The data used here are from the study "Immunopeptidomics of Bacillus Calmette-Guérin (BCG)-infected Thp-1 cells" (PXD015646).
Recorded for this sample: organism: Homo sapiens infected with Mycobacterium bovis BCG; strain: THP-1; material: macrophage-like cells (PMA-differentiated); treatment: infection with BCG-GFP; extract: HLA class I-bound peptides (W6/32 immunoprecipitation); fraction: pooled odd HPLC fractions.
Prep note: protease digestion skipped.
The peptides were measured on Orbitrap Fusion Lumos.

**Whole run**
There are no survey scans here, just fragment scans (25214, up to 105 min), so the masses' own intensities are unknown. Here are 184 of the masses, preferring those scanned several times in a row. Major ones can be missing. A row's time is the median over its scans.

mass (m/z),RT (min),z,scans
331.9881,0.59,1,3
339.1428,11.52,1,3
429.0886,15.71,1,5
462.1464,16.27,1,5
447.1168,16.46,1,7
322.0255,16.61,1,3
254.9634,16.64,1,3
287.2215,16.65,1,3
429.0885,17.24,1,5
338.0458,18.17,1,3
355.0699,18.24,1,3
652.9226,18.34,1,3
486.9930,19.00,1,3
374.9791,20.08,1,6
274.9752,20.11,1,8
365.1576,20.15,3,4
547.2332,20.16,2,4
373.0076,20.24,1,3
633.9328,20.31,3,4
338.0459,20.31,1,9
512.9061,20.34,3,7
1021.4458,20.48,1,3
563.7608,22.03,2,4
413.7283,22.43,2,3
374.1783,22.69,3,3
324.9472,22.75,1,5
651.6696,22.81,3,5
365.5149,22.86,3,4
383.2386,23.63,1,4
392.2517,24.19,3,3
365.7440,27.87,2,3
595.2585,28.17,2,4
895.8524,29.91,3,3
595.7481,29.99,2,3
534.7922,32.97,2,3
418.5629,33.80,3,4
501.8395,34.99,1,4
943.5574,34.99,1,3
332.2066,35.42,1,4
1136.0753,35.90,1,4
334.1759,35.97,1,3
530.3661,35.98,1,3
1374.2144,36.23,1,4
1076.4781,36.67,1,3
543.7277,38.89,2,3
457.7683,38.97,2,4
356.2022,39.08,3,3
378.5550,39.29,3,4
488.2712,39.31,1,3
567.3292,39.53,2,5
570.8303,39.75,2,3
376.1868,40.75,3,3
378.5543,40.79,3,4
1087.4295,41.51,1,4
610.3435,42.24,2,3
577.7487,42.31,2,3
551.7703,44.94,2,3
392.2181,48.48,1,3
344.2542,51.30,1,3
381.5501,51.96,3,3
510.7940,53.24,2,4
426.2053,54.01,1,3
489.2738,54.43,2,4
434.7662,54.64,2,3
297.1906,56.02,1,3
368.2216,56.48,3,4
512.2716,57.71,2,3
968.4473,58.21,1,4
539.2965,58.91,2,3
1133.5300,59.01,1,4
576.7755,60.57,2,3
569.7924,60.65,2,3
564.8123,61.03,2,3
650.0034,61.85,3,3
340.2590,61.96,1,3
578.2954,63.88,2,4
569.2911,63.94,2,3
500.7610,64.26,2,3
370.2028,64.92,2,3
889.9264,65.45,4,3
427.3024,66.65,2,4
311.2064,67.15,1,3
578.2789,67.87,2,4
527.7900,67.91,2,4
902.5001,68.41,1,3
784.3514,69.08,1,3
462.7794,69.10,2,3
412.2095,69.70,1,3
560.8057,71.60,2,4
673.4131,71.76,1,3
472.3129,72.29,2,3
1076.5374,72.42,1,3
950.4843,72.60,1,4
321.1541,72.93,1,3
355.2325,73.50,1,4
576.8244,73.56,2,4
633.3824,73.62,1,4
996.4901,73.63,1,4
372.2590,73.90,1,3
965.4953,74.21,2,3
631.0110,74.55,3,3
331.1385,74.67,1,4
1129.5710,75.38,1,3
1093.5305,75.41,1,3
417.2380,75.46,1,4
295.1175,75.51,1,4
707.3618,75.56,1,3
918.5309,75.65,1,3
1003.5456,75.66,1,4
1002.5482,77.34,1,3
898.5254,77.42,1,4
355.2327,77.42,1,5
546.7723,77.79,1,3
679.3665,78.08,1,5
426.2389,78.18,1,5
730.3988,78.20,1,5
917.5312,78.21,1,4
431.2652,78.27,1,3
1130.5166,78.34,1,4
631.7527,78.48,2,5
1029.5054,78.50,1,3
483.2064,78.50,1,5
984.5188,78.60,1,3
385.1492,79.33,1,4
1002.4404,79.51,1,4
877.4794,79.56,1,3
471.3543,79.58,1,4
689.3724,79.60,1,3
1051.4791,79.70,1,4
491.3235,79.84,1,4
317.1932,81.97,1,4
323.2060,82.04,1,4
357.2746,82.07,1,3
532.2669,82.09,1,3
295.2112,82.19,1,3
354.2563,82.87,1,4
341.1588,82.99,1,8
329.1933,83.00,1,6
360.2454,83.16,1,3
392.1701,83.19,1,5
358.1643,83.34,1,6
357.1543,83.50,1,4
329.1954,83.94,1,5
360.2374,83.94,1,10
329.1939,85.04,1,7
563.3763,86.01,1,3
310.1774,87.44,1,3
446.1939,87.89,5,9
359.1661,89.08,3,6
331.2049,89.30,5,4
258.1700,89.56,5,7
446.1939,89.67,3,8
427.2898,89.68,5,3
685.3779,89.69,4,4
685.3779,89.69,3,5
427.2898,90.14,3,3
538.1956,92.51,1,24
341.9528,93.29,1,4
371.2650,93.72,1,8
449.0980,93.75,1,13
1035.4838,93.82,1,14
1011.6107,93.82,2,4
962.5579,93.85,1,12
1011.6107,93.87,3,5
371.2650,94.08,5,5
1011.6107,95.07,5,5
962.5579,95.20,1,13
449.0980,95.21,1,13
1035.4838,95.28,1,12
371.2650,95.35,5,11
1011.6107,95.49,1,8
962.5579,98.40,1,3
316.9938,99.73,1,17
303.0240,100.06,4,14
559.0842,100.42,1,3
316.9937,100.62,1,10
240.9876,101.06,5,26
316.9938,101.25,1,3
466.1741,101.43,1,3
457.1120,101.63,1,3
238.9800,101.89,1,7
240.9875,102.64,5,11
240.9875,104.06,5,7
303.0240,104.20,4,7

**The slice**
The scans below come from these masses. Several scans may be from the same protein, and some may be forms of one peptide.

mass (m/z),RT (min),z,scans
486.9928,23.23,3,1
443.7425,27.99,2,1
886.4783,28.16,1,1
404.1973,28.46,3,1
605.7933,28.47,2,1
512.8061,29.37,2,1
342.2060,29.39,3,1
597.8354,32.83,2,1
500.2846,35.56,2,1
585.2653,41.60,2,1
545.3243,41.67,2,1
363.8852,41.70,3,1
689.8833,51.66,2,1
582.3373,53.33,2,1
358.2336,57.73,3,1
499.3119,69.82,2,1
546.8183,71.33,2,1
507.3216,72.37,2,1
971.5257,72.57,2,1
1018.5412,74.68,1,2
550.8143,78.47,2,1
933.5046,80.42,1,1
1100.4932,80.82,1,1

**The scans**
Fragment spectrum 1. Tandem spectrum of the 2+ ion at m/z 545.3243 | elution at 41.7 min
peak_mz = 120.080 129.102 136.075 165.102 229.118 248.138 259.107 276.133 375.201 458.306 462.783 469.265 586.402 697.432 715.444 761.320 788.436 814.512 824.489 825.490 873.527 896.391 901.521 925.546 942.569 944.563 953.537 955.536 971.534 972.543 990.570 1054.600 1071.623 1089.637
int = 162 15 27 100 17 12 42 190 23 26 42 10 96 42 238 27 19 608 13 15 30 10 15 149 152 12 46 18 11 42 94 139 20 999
Proposed peptide: FQVEKRLAV
Est. probability: 99%
Not ruled out: -
Source protein: Diacylglycerol O-acyltransferase 1 (DGAT1, O75907, Homo sapiens)
Explained peaks:
m/z 120.080: immonium F
m/z 229.118: VE internal
m/z 248.138: a2
m/z 259.107: b2-NH3
m/z 276.133: b2
m/z 375.201: b3
m/z 458.306: y4
m/z 462.783: y8-H2O++
m/z 586.402: y5
m/z 697.432: y6-H2O
m/z 715.444: y6
m/z 788.436: b6
m/z 814.512: y7
m/z 873.527: a7
m/z 901.521: b7
m/z 925.546: y8-NH3
m/z 942.569: y8
m/z 955.536: b8-NH3
m/z 1089.637: precursor

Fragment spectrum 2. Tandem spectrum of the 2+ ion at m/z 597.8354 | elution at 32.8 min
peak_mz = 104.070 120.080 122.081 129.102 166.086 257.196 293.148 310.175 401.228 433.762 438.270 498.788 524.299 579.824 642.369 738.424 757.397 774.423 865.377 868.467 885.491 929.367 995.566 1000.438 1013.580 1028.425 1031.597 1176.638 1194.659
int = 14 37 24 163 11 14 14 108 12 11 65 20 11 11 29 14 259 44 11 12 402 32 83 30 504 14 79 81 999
Proposed peptide: FPRLQDKKY
Est. probability: 99%
Not ruled out: -
Source protein: FGGY carbohydrate kinase domain-containing protein (FGGY, Q96C11, Homo sapiens)
Explained peaks:
m/z 120.080: immonium F
m/z 257.196: KK internal
m/z 293.148: y2-NH3
m/z 310.175: y2
m/z 401.228: b3
m/z 438.270: y3
m/z 524.299: y8++
m/z 642.369: b5
m/z 738.424: PRLQDK internal
m/z 757.397: b6
m/z 868.467: b7-NH3
m/z 885.491: b7
m/z 995.566: b8-H2O
m/z 1013.580: b8
m/z 1194.659: precursor

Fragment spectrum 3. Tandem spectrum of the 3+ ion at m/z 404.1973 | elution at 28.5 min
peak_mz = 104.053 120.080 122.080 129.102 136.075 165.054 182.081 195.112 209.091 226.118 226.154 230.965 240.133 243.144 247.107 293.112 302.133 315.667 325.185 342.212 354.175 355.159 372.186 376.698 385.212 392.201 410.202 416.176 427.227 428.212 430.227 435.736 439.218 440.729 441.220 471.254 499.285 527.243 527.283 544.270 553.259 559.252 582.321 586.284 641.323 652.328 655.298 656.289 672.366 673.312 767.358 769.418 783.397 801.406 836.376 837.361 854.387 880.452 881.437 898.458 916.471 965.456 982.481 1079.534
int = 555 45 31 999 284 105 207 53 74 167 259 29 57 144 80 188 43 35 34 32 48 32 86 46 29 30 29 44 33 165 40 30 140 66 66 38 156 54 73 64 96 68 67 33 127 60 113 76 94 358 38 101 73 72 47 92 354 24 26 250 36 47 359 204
Proposed peptide: MPKSDVNKEY
Est. probability: 99%
Not ruled out: -
Source protein: Pre-mRNA-splicing factor RBM22 (RBM22, Q9NW64, Homo sapiens)
Explained peaks:
m/z 104.053: immonium M
m/z 136.075: immonium Y
m/z 182.081: y1
m/z 293.112: y2-H2O
m/z 302.133: SDV internal
m/z 342.212: VNK internal
m/z 354.175: NKE-H2O internal
m/z 372.186: NKE internal
m/z 416.176: SDVN internal
m/z 428.212: PKSD internal
m/z 430.227: KSDV internal
m/z 439.218: y3
m/z 471.254: VNKE internal
m/z 527.283: PKSDV internal
m/z 553.259: y4
m/z 559.252: b5
m/z 641.323: PKSDVN internal
m/z 652.328: y5
m/z 767.358: y6
m/z 836.376: y7-H2O
m/z 837.361: y7-NH3
m/z 854.387: y7
m/z 965.456: y8-NH3
m/z 982.481: y8
m/z 1079.534: y9

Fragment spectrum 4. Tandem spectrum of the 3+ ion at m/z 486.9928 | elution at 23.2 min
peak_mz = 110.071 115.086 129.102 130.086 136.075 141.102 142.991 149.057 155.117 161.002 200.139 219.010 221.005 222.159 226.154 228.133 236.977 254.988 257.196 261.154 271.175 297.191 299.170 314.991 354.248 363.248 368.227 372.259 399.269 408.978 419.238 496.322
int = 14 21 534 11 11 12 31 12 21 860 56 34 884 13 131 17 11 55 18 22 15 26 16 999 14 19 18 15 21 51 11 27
Proposed peptide: none found

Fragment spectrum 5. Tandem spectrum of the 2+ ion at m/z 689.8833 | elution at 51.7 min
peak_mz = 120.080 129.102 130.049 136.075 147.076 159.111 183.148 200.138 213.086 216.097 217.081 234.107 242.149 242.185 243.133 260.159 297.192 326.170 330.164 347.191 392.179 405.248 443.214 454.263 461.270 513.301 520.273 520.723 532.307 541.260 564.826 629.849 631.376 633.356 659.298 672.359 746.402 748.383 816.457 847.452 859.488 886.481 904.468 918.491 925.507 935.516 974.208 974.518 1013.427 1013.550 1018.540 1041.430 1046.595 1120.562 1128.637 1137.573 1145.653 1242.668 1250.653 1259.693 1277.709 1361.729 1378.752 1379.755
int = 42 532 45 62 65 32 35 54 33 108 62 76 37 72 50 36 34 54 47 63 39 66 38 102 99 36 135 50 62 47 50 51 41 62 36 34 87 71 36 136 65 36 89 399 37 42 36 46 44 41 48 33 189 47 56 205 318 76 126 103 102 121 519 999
Proposed peptide: KLYDIDVAKVNT
Est. probability: 99%
Not ruled out: -
Source protein: Large ribosomal subunit protein uL23 (RPL23A, P62750, Homo sapiens)
Explained peaks:
m/z 136.075: immonium Y
m/z 200.138: AK internal
m/z 216.097: y2-H2O
m/z 217.081: y2-NH3
m/z 234.107: y2
m/z 242.185: b2
m/z 392.179: LYD internal
m/z 405.248: b3
m/z 443.214: DIDV internal
m/z 461.270: y4
m/z 520.273: b4
m/z 532.307: y5
m/z 631.376: y6
m/z 633.356: b5
m/z 746.402: y7
m/z 748.383: b6
m/z 847.452: b7
m/z 859.488: y8
m/z 918.491: b8
m/z 974.518: y9
m/z 1137.573: y10
m/z 1145.653: b10
m/z 1242.668: b11-NH3
m/z 1250.653: y11
m/z 1259.693: b11
m/z 1378.752: precursor

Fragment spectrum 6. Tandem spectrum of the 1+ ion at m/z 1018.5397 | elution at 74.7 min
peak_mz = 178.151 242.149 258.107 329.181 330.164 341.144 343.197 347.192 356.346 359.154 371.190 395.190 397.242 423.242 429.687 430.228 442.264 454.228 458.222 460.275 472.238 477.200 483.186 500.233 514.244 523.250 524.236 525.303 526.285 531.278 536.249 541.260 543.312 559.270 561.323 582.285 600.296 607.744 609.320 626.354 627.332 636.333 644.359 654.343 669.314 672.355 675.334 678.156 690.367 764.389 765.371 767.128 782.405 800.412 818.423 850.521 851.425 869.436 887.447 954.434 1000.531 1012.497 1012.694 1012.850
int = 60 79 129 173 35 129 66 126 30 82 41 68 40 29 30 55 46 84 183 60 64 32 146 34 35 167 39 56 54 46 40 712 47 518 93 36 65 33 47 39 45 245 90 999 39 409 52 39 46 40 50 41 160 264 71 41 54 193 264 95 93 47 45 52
Proposed peptide: SLQETIQSL
Est. probability: 99%
Not ruled out: -
Source protein: Transmembrane protein 214 (TMEM214, Q6NUQ4, Homo sapiens)
Explained peaks:
m/z 242.149: LQ internal
m/z 258.107: QE internal
m/z 329.181: b3
m/z 341.144: QET-H2O internal
m/z 343.197: TIQ internal
m/z 347.192: y3
m/z 359.154: QET internal
m/z 371.190: LQE internal
m/z 430.228: a4
m/z 442.264: y4-H2O
m/z 458.222: b4
m/z 460.275: y4
m/z 472.238: LQET internal
m/z 531.278: a5
m/z 541.260: b5-H2O
m/z 543.312: y5-H2O
m/z 559.270: b5
m/z 561.323: y5
m/z 644.359: a6
m/z 654.343: b6-H2O
m/z 672.355: b6
m/z 690.367: y6
m/z 782.405: b7-H2O
m/z 800.412: b7
m/z 818.423: y7
m/z 869.436: b8-H2O
m/z 887.447: b8
m/z 1000.531: precursor-H2O

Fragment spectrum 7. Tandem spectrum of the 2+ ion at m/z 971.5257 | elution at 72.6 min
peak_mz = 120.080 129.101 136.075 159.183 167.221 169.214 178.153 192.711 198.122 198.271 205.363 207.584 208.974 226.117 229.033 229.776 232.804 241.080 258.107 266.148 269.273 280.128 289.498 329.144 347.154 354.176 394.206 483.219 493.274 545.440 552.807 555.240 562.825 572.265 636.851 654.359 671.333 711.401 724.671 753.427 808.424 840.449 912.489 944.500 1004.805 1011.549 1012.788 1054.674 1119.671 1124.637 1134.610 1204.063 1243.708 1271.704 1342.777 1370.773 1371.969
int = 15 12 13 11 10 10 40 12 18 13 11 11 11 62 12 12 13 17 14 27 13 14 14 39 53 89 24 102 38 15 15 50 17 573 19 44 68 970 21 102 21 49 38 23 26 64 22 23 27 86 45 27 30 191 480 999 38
Proposed peptide: SSGLPRNTVVLFVPQQEA
Est. probability: 90%
Not ruled out: -
Source protein: Stomatin-like protein 2, mitochondrial (STOML2, Q9UJZ1, Homo sapiens)
Explained peaks:
m/z 120.080: immonium F
m/z 198.122: PQ-CO internal
m/z 226.117: PQ internal
m/z 258.107: QE internal
m/z 329.144: y3-H2O
m/z 347.154: y3
m/z 354.176: PQQ internal
m/z 483.219: PQQE internal
m/z 555.240: y5-NH3
m/z 562.825: b11++
m/z 572.265: y5
m/z 671.333: y6
m/z 912.489: b9
m/z 1011.549: b10
m/z 1124.637: b11
m/z 1243.708: a12
m/z 1271.704: b12
m/z 1342.777: a13
m/z 1370.773: b13

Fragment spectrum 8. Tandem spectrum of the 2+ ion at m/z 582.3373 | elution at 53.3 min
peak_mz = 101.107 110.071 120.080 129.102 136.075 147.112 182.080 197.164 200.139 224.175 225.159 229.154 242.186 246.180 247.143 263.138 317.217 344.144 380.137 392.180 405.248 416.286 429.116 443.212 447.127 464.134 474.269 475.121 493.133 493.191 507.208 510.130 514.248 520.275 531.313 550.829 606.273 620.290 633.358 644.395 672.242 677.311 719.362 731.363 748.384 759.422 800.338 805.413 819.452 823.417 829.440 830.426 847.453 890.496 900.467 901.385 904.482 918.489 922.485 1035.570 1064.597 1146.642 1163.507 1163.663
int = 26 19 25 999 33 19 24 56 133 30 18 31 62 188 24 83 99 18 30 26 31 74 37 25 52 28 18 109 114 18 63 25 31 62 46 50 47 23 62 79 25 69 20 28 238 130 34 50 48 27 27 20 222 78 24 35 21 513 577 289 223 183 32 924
Relative to scan 5, the neutral mass is about 215.09 Da lighter. Recurring here: that scan's b2, b3, b4, b5, b6, b7 and b8. Shifted by that mass: that scan's y4 to 246.180 (y2 here), y5 to 317.217 (y3 here), y6 to 416.286 (y4 here), y7 to 531.313 (y5 here), y8 to 644.395 (y6 here).
Proposed peptide: KLYDIDVAKV
Est. probability: 99%
Not ruled out: -
Source protein: Large ribosomal subunit protein uL23 (RPL23A, P62750, Homo sapiens)
Explained peaks:
m/z 101.107: a1
m/z 136.075: immonium Y
m/z 200.139: AK internal
m/z 224.175: b2-H2O
m/z 225.159: b2-NH3
m/z 229.154: y2-NH3
m/z 242.186: b2
m/z 246.180: y2
m/z 317.217: y3
m/z 344.144: DID internal
m/z 392.180: LYD internal
m/z 405.248: b3
m/z 416.286: y4
m/z 443.212: DIDV internal
m/z 507.208: YDID internal
m/z 520.275: b4
m/z 531.313: y5
m/z 633.358: b5
m/z 644.395: y6
m/z 731.363: b6-NH3
m/z 748.384: b6
m/z 759.422: y7
m/z 829.440: b7-H2O
m/z 830.426: b7-NH3
m/z 847.453: b7
m/z 890.496: a8
m/z 904.482: y8-H2O
m/z 918.489: b8
m/z 922.485: y8
m/z 1035.570: y9
m/z 1163.663: precursor

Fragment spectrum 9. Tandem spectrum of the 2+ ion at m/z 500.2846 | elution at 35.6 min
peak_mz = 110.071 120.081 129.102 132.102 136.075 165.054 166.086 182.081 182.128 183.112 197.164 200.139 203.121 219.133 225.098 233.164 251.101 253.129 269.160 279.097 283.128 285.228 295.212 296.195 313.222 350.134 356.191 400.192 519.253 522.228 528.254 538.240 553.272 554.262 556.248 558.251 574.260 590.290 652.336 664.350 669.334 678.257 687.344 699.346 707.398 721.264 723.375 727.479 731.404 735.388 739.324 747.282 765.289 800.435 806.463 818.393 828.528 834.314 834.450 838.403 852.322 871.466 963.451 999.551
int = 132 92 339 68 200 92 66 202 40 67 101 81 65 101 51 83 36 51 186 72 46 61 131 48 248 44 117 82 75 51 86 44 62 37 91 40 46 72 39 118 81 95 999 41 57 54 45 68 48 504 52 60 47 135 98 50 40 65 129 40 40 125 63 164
Proposed peptide: KAIPAYSHL
Est. probability: 99%
Not ruled out: -
Source protein: Protocadherin Fat 1 (FAT1, Q14517, Homo sapiens)
Explained peaks:
m/z 110.071: immonium H
m/z 132.102: y1
m/z 136.075: immonium Y
m/z 182.128: b2-H2O
m/z 183.112: b2-NH3
m/z 200.139: b2
m/z 225.098: SH internal
m/z 251.101: YS internal
m/z 269.160: y2
m/z 285.228: a3
m/z 295.212: b3-H2O
m/z 296.195: b3-NH3
m/z 313.222: b3
m/z 356.191: y3
m/z 519.253: y4
m/z 556.248: PAYSH internal
m/z 590.290: y5
m/z 669.334: y6-H2O
m/z 687.344: y6
m/z 731.404: b7
m/z 871.466: y8
m/z 999.551: precursor

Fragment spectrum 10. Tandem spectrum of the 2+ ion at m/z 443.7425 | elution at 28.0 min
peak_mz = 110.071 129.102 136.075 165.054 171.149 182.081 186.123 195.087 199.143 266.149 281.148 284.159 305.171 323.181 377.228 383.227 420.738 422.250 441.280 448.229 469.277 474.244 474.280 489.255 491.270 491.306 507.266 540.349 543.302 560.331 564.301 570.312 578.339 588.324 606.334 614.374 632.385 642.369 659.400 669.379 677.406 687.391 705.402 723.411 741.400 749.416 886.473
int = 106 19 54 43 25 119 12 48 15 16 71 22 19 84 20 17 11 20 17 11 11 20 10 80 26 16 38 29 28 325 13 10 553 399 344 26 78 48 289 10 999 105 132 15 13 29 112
Proposed peptide: HGKPSVVY
Est. probability: 99%
Not ruled out: -
Source protein: Protein RER1 (RER1, O15258, Homo sapiens)
Explained peaks:
m/z 110.071: immonium H
m/z 136.075: immonium Y
m/z 182.081: y1
m/z 195.087: b2
m/z 266.149: PSV-H2O internal
m/z 281.148: y2
m/z 284.159: PSV internal
m/z 305.171: b3-H2O
m/z 323.181: b3
m/z 383.227: PSVV internal
m/z 489.255: b5-H2O
m/z 507.266: b5
m/z 564.301: y5
m/z 578.339: a6
m/z 588.324: b6-H2O
m/z 606.334: b6
m/z 677.406: a7
m/z 687.391: b7-H2O
m/z 705.402: b7
m/z 749.416: y7
m/z 886.473: precursor

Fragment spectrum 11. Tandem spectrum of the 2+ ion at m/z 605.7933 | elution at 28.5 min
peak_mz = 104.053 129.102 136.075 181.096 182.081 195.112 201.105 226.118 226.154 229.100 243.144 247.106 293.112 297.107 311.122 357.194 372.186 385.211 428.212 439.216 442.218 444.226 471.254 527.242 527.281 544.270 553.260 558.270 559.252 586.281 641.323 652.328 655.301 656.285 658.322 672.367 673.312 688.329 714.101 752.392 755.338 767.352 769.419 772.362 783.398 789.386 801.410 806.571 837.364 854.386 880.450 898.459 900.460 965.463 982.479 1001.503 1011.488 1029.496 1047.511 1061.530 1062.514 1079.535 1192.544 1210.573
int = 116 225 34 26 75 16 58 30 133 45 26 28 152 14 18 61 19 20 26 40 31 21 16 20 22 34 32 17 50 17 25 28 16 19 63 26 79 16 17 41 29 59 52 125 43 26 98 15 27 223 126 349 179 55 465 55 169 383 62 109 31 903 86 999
The same neutral mass as scan 3, at another charge and at about the same time. Shared peaks include scan 3's y1, y3, y4, y5, y6, y7, y8 and y9.
Proposed peptide: MPKSDVNKEY
Est. probability: 99%
Not ruled out: -
Source protein: Pre-mRNA-splicing factor RBM22 (RBM22, Q9NW64, Homo sapiens)
Explained peaks:
m/z 104.053: immonium M
m/z 136.075: immonium Y
m/z 182.081: y1
m/z 201.105: a2
m/z 226.154: PK internal
m/z 229.100: b2
m/z 243.144: NK internal
m/z 293.112: y2-H2O
m/z 311.122: y2
m/z 357.194: b3
m/z 372.186: NKE internal
m/z 428.212: PKSD internal
m/z 439.216: y3
m/z 442.218: b8-NH3++
m/z 444.226: b4
m/z 471.254: VNKE internal
m/z 527.281: PKSDV internal
m/z 553.260: y4
m/z 559.252: b5
m/z 641.323: PKSDVN internal
m/z 652.328: y5
m/z 658.322: b6
m/z 755.338: b7-NH3
m/z 767.352: y6
m/z 772.362: b7
m/z 837.364: y7-NH3
m/z 854.386: y7
m/z 900.460: b8
m/z 982.479: y8
m/z 1001.503: a9
m/z 1011.488: b9-H2O
m/z 1029.496: b9
m/z 1061.530: y9-H2O
m/z 1062.514: y9-NH3
m/z 1079.535: y9
m/z 1210.573: precursor

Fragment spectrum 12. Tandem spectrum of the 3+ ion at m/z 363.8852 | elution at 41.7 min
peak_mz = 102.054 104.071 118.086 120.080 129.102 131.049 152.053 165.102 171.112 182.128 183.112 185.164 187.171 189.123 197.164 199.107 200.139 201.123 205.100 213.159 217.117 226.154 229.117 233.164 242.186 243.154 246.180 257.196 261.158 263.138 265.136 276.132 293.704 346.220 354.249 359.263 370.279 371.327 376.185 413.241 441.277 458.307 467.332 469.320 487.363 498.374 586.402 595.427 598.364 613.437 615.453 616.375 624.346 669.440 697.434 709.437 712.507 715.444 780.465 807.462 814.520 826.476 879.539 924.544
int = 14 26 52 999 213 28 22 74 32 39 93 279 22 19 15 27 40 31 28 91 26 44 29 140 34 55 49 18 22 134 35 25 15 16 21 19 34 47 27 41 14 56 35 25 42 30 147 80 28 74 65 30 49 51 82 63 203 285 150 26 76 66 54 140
Same neutral mass as scan 1, at another charge and at about the same time. The peaks in common include scan 1's b2, y4, y5, y6 and y7.
Proposed peptide: FQVEKRLAV
Est. probability: 99%
Not ruled out: -
Source protein: Diacylglycerol O-acyltransferase 1 (DGAT1, O75907, Homo sapiens)
Explained peaks:
m/z 102.054: immonium E
m/z 118.086: y1
m/z 120.080: immonium F
m/z 171.112: y2-H2O
m/z 189.123: y2
m/z 276.132: b2
m/z 293.704: y5++
m/z 441.277: y4-NH3
m/z 458.307: y4
m/z 469.320: KRLA internal
m/z 586.402: y5
m/z 697.434: y6-H2O
m/z 715.444: y6
m/z 814.520: y7

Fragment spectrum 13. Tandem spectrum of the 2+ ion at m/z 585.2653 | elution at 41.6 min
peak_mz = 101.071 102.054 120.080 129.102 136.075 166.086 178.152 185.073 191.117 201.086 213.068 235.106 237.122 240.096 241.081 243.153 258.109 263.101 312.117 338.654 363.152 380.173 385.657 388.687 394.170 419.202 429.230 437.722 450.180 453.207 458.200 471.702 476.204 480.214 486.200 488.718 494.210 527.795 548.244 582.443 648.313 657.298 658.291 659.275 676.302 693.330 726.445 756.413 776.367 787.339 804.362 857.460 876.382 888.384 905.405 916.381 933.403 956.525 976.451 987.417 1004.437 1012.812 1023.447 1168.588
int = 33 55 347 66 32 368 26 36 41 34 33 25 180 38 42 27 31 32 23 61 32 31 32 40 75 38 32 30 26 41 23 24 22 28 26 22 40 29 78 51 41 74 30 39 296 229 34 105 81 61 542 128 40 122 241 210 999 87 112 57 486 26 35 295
Proposed peptide: FDREQQEAF
Est. probability: 99%
Not ruled out: -
Source protein: Protocadherin Fat 1 (FAT1, Q14517, Homo sapiens)
Explained peaks:
m/z 101.071: immonium Q
m/z 102.054: immonium E
m/z 120.080: immonium F
m/z 166.086: y1
m/z 201.086: EA internal
m/z 235.106: a2
m/z 237.122: y2
m/z 240.096: EQ-H2O internal
m/z 258.109: EQ internal
m/z 263.101: b2
m/z 338.654: b5++
m/z 394.170: b6-NH3++
m/z 419.202: b3
m/z 458.200: b7-H2O++
m/z 494.210: b8-NH3++
m/z 548.244: b4
m/z 658.291: b5-H2O
m/z 659.275: b5-NH3
m/z 676.302: b5
m/z 776.367: a6
m/z 787.339: b6-NH3
m/z 804.362: b6
m/z 905.405: a7
m/z 916.381: b7-NH3
m/z 933.403: b7
m/z 976.451: a8
m/z 987.417: b8-NH3
m/z 1004.437: b8

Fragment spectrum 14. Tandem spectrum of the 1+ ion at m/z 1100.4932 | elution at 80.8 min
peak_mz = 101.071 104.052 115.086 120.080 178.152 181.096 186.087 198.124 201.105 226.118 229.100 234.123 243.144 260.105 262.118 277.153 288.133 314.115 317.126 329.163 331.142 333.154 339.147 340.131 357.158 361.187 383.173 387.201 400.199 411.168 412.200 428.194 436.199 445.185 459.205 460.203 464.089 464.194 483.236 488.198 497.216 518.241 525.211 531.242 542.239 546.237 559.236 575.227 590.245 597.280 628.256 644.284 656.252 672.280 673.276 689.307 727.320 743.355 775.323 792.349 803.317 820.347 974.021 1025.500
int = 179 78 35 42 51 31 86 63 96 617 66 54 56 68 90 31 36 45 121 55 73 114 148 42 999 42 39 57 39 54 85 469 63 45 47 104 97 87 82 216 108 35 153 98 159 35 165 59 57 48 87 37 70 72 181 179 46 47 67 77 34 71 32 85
Proposed peptide: MPQMANFVY
Est. probability: 99%
Not ruled out: -
Source protein: RNA helicase aquarius (AQR, O60306, Homo sapiens)
Explained peaks:
m/z 101.071: immonium Q
m/z 104.052: immonium M
m/z 120.080: immonium F
m/z 201.105: a2
m/z 229.100: b2
m/z 317.126: MAN internal
m/z 329.163: a3
m/z 331.142: QMA internal
m/z 333.154: ANF internal
m/z 357.158: b3
m/z 361.187: NFV internal
m/z 428.194: PQMA internal
m/z 445.185: QMAN internal
m/z 460.203: a4
m/z 464.194: MANF internal
m/z 488.198: b4
m/z 531.242: a5
m/z 542.239: PQMAN internal
m/z 559.236: b5
m/z 656.252: b6-NH3
m/z 673.276: b6
m/z 689.307: PQMANF internal
m/z 792.349: a7
m/z 803.317: b7-NH3
m/z 820.347: b7

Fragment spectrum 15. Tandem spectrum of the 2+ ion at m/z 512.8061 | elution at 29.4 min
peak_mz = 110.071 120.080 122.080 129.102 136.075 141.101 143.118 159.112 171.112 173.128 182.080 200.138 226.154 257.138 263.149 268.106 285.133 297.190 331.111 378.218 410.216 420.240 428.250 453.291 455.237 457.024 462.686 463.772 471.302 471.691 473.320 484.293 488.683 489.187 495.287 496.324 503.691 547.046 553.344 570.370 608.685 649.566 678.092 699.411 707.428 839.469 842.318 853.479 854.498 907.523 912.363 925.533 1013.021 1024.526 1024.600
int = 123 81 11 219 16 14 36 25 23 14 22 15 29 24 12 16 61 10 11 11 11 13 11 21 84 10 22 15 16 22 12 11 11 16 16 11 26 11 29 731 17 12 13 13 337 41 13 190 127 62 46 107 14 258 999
Proposed peptide: GLFHPARKV
Est. probability: 99%
Not ruled out: -
Source protein: Splicing factor 3B subunit 1 (SF3B1, O75533, Homo sapiens)
Explained peaks:
m/z 110.071: immonium H
m/z 120.080: immonium F
m/z 143.118: a2
m/z 171.112: b2
m/z 257.138: FH-CO internal
m/z 285.133: FH internal
m/z 453.291: PARK internal
m/z 455.237: b4
m/z 473.320: y4
m/z 484.293: y8++
m/z 553.344: y5-NH3
m/z 570.370: y5
m/z 707.428: y6
m/z 854.498: y7
m/z 907.523: b8
m/z 1024.600: precursor

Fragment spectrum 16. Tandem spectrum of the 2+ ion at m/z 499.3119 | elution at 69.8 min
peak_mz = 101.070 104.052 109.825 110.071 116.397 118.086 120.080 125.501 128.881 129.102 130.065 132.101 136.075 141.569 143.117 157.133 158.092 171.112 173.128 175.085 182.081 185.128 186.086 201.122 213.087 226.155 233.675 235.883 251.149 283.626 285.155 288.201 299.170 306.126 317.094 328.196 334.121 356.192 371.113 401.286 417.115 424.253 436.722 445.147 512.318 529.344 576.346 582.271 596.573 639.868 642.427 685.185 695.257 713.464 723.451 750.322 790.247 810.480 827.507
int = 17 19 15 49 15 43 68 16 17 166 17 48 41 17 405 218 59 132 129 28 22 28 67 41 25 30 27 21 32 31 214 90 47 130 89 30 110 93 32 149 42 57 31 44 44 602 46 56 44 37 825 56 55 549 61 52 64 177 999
Proposed peptide: GLNALQLRL
Est. probability: 99%
Not ruled out: -
Source protein: GPI-anchor transamidase component PIGS (PIGS, Q96S52, Homo sapiens)
Explained peaks:
m/z 101.070: immonium Q
m/z 132.101: y1
m/z 143.117: a2
m/z 157.133: AL-CO internal
m/z 158.092: NA-CO internal
m/z 171.112: b2
m/z 185.128: AL internal
m/z 186.086: NA internal
m/z 285.155: b3
m/z 288.201: y2
m/z 299.170: LNA internal
m/z 328.196: a4
m/z 356.192: b4
m/z 401.286: y3
m/z 512.318: y4-NH3
m/z 529.344: y4
m/z 642.427: y5
m/z 713.464: y6
m/z 810.480: y7-NH3
m/z 827.507: y7

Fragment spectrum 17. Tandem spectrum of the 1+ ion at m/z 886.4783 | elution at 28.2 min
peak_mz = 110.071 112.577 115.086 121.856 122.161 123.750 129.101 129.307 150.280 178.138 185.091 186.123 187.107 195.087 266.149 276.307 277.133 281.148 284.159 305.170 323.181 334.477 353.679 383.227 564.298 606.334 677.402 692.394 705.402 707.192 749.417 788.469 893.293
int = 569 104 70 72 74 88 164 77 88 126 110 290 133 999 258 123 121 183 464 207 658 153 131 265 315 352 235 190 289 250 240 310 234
Same neutral mass as scan 10, at another charge and at about the same time. Shared peaks include scan 10's b2, b3, b6, b7, y2, y5 and y7.
Proposed peptide: HGKPSVVY
Est. probability: 98%
Not ruled out: -
Source protein: Protein RER1 (RER1, O15258, Homo sapiens)
Explained peaks:
m/z 110.071: immonium H
m/z 185.091: PS internal
m/z 186.123: GK internal
m/z 187.107: SV internal
m/z 195.087: b2
m/z 266.149: PSV-H2O internal
m/z 281.148: y2
m/z 284.159: PSV internal
m/z 323.181: b3
m/z 383.227: PSVV internal
m/z 564.298: y5
m/z 606.334: b6
m/z 677.402: a7
m/z 692.394: y6
m/z 705.402: b7
m/z 749.417: y7

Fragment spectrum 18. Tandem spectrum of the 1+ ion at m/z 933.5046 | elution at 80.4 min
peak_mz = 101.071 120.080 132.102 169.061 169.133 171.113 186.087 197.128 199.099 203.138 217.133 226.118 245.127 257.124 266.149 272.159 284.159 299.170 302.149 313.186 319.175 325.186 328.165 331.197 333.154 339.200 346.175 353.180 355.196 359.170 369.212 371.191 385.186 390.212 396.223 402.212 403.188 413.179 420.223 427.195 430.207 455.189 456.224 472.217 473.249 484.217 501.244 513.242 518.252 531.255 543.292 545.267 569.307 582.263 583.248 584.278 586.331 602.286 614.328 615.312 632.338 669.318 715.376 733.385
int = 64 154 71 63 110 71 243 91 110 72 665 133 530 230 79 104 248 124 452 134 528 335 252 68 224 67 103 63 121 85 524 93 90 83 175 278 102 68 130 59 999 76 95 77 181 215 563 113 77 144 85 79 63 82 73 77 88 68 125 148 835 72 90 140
Proposed peptide: LSTPFGQAL
Est. probability: 90%
Not ruled out: -
Source protein: Desumoylating isopeptidase 1 (DESI1, Q6ICB0, Homo sapiens)
Explained peaks:
m/z 101.071: immonium Q
m/z 120.080: immonium F
m/z 132.102: y1
m/z 203.138: y2
m/z 313.186: y3-H2O
m/z 331.197: y3
m/z 371.191: y4-NH3
m/z 615.312: y6-NH3
m/z 632.338: y6
m/z 715.376: y7-H2O
m/z 733.385: y7

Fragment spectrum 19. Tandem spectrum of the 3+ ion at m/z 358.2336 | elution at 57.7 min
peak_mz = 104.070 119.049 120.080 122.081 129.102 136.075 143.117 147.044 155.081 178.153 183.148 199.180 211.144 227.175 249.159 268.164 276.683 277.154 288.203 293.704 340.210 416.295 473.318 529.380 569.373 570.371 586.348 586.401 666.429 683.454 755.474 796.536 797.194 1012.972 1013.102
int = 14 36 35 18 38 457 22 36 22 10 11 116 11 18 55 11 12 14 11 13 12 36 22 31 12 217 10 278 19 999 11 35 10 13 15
Proposed peptide: YLLPGLKRL
Est. probability: 99%
Not ruled out: -
Source protein: Ankyrin repeat and BTB/POZ domain-containing protein 1 (ABTB1, Q969K4, Homo sapiens)
Explained peaks:
m/z 136.075: immonium Y
m/z 155.081: PG internal
m/z 183.148: LP-CO internal
m/z 199.180: LL-CO internal
m/z 211.144: LP internal
m/z 227.175: LL internal
m/z 249.159: a2
m/z 268.164: LPG internal
m/z 277.154: b2
m/z 288.203: y2
m/z 293.704: y5++
m/z 416.295: y3
m/z 529.380: y4
m/z 569.373: y5-NH3
m/z 586.401: y5
m/z 666.429: y6-NH3
m/z 683.454: y6
m/z 796.536: y7

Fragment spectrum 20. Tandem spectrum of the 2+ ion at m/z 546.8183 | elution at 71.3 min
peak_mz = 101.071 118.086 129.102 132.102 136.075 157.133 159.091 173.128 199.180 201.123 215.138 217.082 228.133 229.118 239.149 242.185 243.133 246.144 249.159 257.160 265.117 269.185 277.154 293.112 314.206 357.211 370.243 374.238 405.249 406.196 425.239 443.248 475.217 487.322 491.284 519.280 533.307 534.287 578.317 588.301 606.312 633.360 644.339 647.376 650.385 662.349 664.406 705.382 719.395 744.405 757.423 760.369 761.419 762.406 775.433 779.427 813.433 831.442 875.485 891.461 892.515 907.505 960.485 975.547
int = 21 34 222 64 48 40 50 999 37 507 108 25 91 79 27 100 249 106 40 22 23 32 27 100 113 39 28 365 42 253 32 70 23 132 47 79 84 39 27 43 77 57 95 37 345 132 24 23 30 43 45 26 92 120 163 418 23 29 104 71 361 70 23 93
Proposed peptide: SLIEYIKQV
Est. probability: 99%
Not ruled out: -
Source protein: Carboxypeptidase M (CPM, P14384, Homo sapiens)
Explained peaks:
m/z 101.071: immonium Q
m/z 118.086: y1
m/z 136.075: immonium Y
m/z 173.128: a2
m/z 201.123: b2
m/z 215.138: IE-CO internal
m/z 228.133: y2-H2O
m/z 229.118: y2-NH3
m/z 242.185: IK internal
m/z 243.133: IE internal
m/z 246.144: y2
m/z 249.159: YI-CO internal
m/z 257.160: KQ internal
m/z 265.117: EY-CO internal
m/z 277.154: YI internal
m/z 293.112: EY internal
m/z 314.206: b3
m/z 357.211: y3-NH3
m/z 370.243: IKQ internal
m/z 374.238: y3
m/z 405.249: YIK internal
m/z 406.196: IEY internal
m/z 425.239: b4-H2O
m/z 443.248: b4
m/z 487.322: y4
m/z 519.280: LIEY internal
m/z 533.307: YIKQ internal
m/z 534.287: EYIK internal
m/z 578.317: a5
m/z 588.301: b5-H2O
m/z 606.312: b5
m/z 633.360: y5-NH3
m/z 650.385: y5
m/z 719.395: b6
m/z 761.419: y6-H2O
m/z 762.406: y6-NH3
m/z 779.427: y6
m/z 875.485: y7-NH3
m/z 892.515: y7
m/z 975.547: b8

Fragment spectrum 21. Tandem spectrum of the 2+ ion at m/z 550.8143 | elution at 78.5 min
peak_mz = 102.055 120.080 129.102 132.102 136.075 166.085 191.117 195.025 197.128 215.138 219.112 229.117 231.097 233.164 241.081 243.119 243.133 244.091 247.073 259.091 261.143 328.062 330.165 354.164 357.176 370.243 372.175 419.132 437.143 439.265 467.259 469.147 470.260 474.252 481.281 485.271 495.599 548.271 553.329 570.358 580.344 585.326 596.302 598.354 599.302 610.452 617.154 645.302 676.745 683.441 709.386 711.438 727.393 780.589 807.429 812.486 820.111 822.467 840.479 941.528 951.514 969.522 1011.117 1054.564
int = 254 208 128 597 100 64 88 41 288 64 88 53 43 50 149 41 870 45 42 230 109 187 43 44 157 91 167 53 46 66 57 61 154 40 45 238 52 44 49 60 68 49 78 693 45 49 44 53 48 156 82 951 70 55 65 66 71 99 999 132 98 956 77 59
Proposed peptide: KLQDLIEEI
Est. probability: 90%
Not ruled out: -
Explained peaks:
m/z 102.055: immonium E
m/z 132.102: y1
m/z 229.117: DL internal
m/z 231.097: EE-CO internal
m/z 241.081: EE-H2O internal
m/z 243.133: y2-H2O
m/z 244.091: QD internal
m/z 259.091: EE internal
m/z 261.143: y2
m/z 357.176: LQD internal
m/z 370.243: b3
m/z 372.175: y3-H2O
m/z 467.259: b4-H2O
m/z 470.260: LQDL internal
m/z 485.271: b4
m/z 570.358: a5
m/z 580.344: b5-H2O
m/z 598.354: b5
m/z 683.441: a6
m/z 711.438: b6
m/z 812.486: a7
m/z 822.467: b7-H2O
m/z 840.479: b7
m/z 941.528: a8
m/z 951.514: b8-H2O
m/z 969.522: b8

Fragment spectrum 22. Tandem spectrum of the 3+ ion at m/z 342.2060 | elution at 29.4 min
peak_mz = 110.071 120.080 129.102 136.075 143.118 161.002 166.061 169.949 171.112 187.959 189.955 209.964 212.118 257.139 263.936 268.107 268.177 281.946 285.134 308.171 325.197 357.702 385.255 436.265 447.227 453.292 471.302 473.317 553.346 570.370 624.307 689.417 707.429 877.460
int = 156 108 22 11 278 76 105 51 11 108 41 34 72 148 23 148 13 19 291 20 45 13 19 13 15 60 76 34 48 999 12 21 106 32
Same neutral mass as scan 15, at another charge and at about the same time. The peaks in common include scan 15's b2, y4, y5 and y6.
Proposed peptide: GLFHPARKV
Est. probability: 99%
Not ruled out: -
Source protein: Splicing factor 3B subunit 1 (SF3B1, O75533, Homo sapiens)
Explained peaks:
m/z 110.071: immonium H
m/z 120.080: immonium F
m/z 143.118: a2
m/z 171.112: b2
m/z 257.139: FH-CO internal
m/z 285.134: FH internal
m/z 325.197: PAR internal
m/z 385.255: y3-NH3
m/z 453.292: PARK internal
m/z 473.317: y4
m/z 553.346: y5-NH3
m/z 570.370: y5
m/z 707.429: y6

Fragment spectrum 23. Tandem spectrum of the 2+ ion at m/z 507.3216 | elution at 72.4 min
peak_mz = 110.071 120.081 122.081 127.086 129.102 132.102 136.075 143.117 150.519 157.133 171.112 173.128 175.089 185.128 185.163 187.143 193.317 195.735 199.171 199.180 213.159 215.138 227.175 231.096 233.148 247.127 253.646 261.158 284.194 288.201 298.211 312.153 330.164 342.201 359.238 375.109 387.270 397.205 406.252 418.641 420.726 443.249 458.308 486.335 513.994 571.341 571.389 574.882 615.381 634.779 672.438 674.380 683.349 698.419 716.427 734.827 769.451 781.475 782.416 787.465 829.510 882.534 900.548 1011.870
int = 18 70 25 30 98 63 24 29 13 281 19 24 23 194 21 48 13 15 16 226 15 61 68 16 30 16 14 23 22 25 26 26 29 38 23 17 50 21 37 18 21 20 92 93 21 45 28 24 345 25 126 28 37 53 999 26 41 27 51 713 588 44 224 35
Proposed peptide: ILDTLVARI
Est. probability: 99%
Not ruled out: -
Source protein: FHF complex subunit HOOK-interacting protein 1B (FHIP1B, Q8N612, Homo sapiens)
Explained peaks:
m/z 132.102: y1
m/z 199.180: a2
m/z 227.175: b2
m/z 284.194: LVA internal
m/z 288.201: y2
m/z 312.153: LDT-H2O internal
m/z 330.164: LDT internal
m/z 342.201: b3
m/z 359.238: y3
m/z 443.249: b4
m/z 458.308: y4
m/z 571.389: y5
m/z 672.438: y6
m/z 769.451: y7-H2O
m/z 787.465: y7
m/z 882.534: b8
m/z 900.548: y8

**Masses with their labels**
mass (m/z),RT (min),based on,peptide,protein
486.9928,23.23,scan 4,no label,-
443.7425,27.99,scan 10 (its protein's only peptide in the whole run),HGKPSVVY,RER1 (rests on one peptide)
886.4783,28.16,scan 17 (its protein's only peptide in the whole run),HGKPSVVY,RER1 (rests on one peptide)
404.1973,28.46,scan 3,MPKSDVNKEY,RBM22
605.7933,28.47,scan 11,MPKSDVNKEY,RBM22
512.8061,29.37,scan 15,GLFHPARKV,SF3B1
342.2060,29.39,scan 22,GLFHPARKV,SF3B1
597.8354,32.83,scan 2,FPRLQDKKY,FGGY
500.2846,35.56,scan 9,KAIPAYSHL,FAT1
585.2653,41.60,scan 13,FDREQQEAF,FAT1
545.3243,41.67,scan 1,FQVEKRLAV,DGAT1
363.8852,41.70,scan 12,FQVEKRLAV,DGAT1
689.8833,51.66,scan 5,KLYDIDVAKVNT,RPL23A
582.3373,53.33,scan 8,KLYDIDVAKV,RPL23A
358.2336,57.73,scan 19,YLLPGLKRL,ABTB1
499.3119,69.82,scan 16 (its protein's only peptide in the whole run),GLNALQLRL,PIGS (rests on one peptide)
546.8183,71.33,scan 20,SLIEYIKQV,CPM
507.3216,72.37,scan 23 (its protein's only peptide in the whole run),ILDTLVARI,FHIP1B (rests on one peptide)
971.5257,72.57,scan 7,SSGLPRNTVVLFVPQQEA,STOML2
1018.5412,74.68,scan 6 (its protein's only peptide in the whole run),SLQETIQSL,TMEM214 (rests on one peptide)
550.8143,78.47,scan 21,KLQDLIEEI,-
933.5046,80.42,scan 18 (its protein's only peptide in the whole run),LSTPFGQAL,DESI1 (rests on one peptide)
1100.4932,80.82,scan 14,MPQMANFVY,AQR

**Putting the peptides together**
- Scans 5 and 8: 2 peptides of Large ribosomal subunit protein uL23 (RPL23A, P62750, Homo sapiens). These scans cover residues 115-126 of its 156 residues.
- Scans 9 and 13: 2 peptides of Protocadherin Fat 1 (FAT1, Q14517, Homo sapiens). These scans cover residues 390-398 and 2039-2047 of its 4588 residues.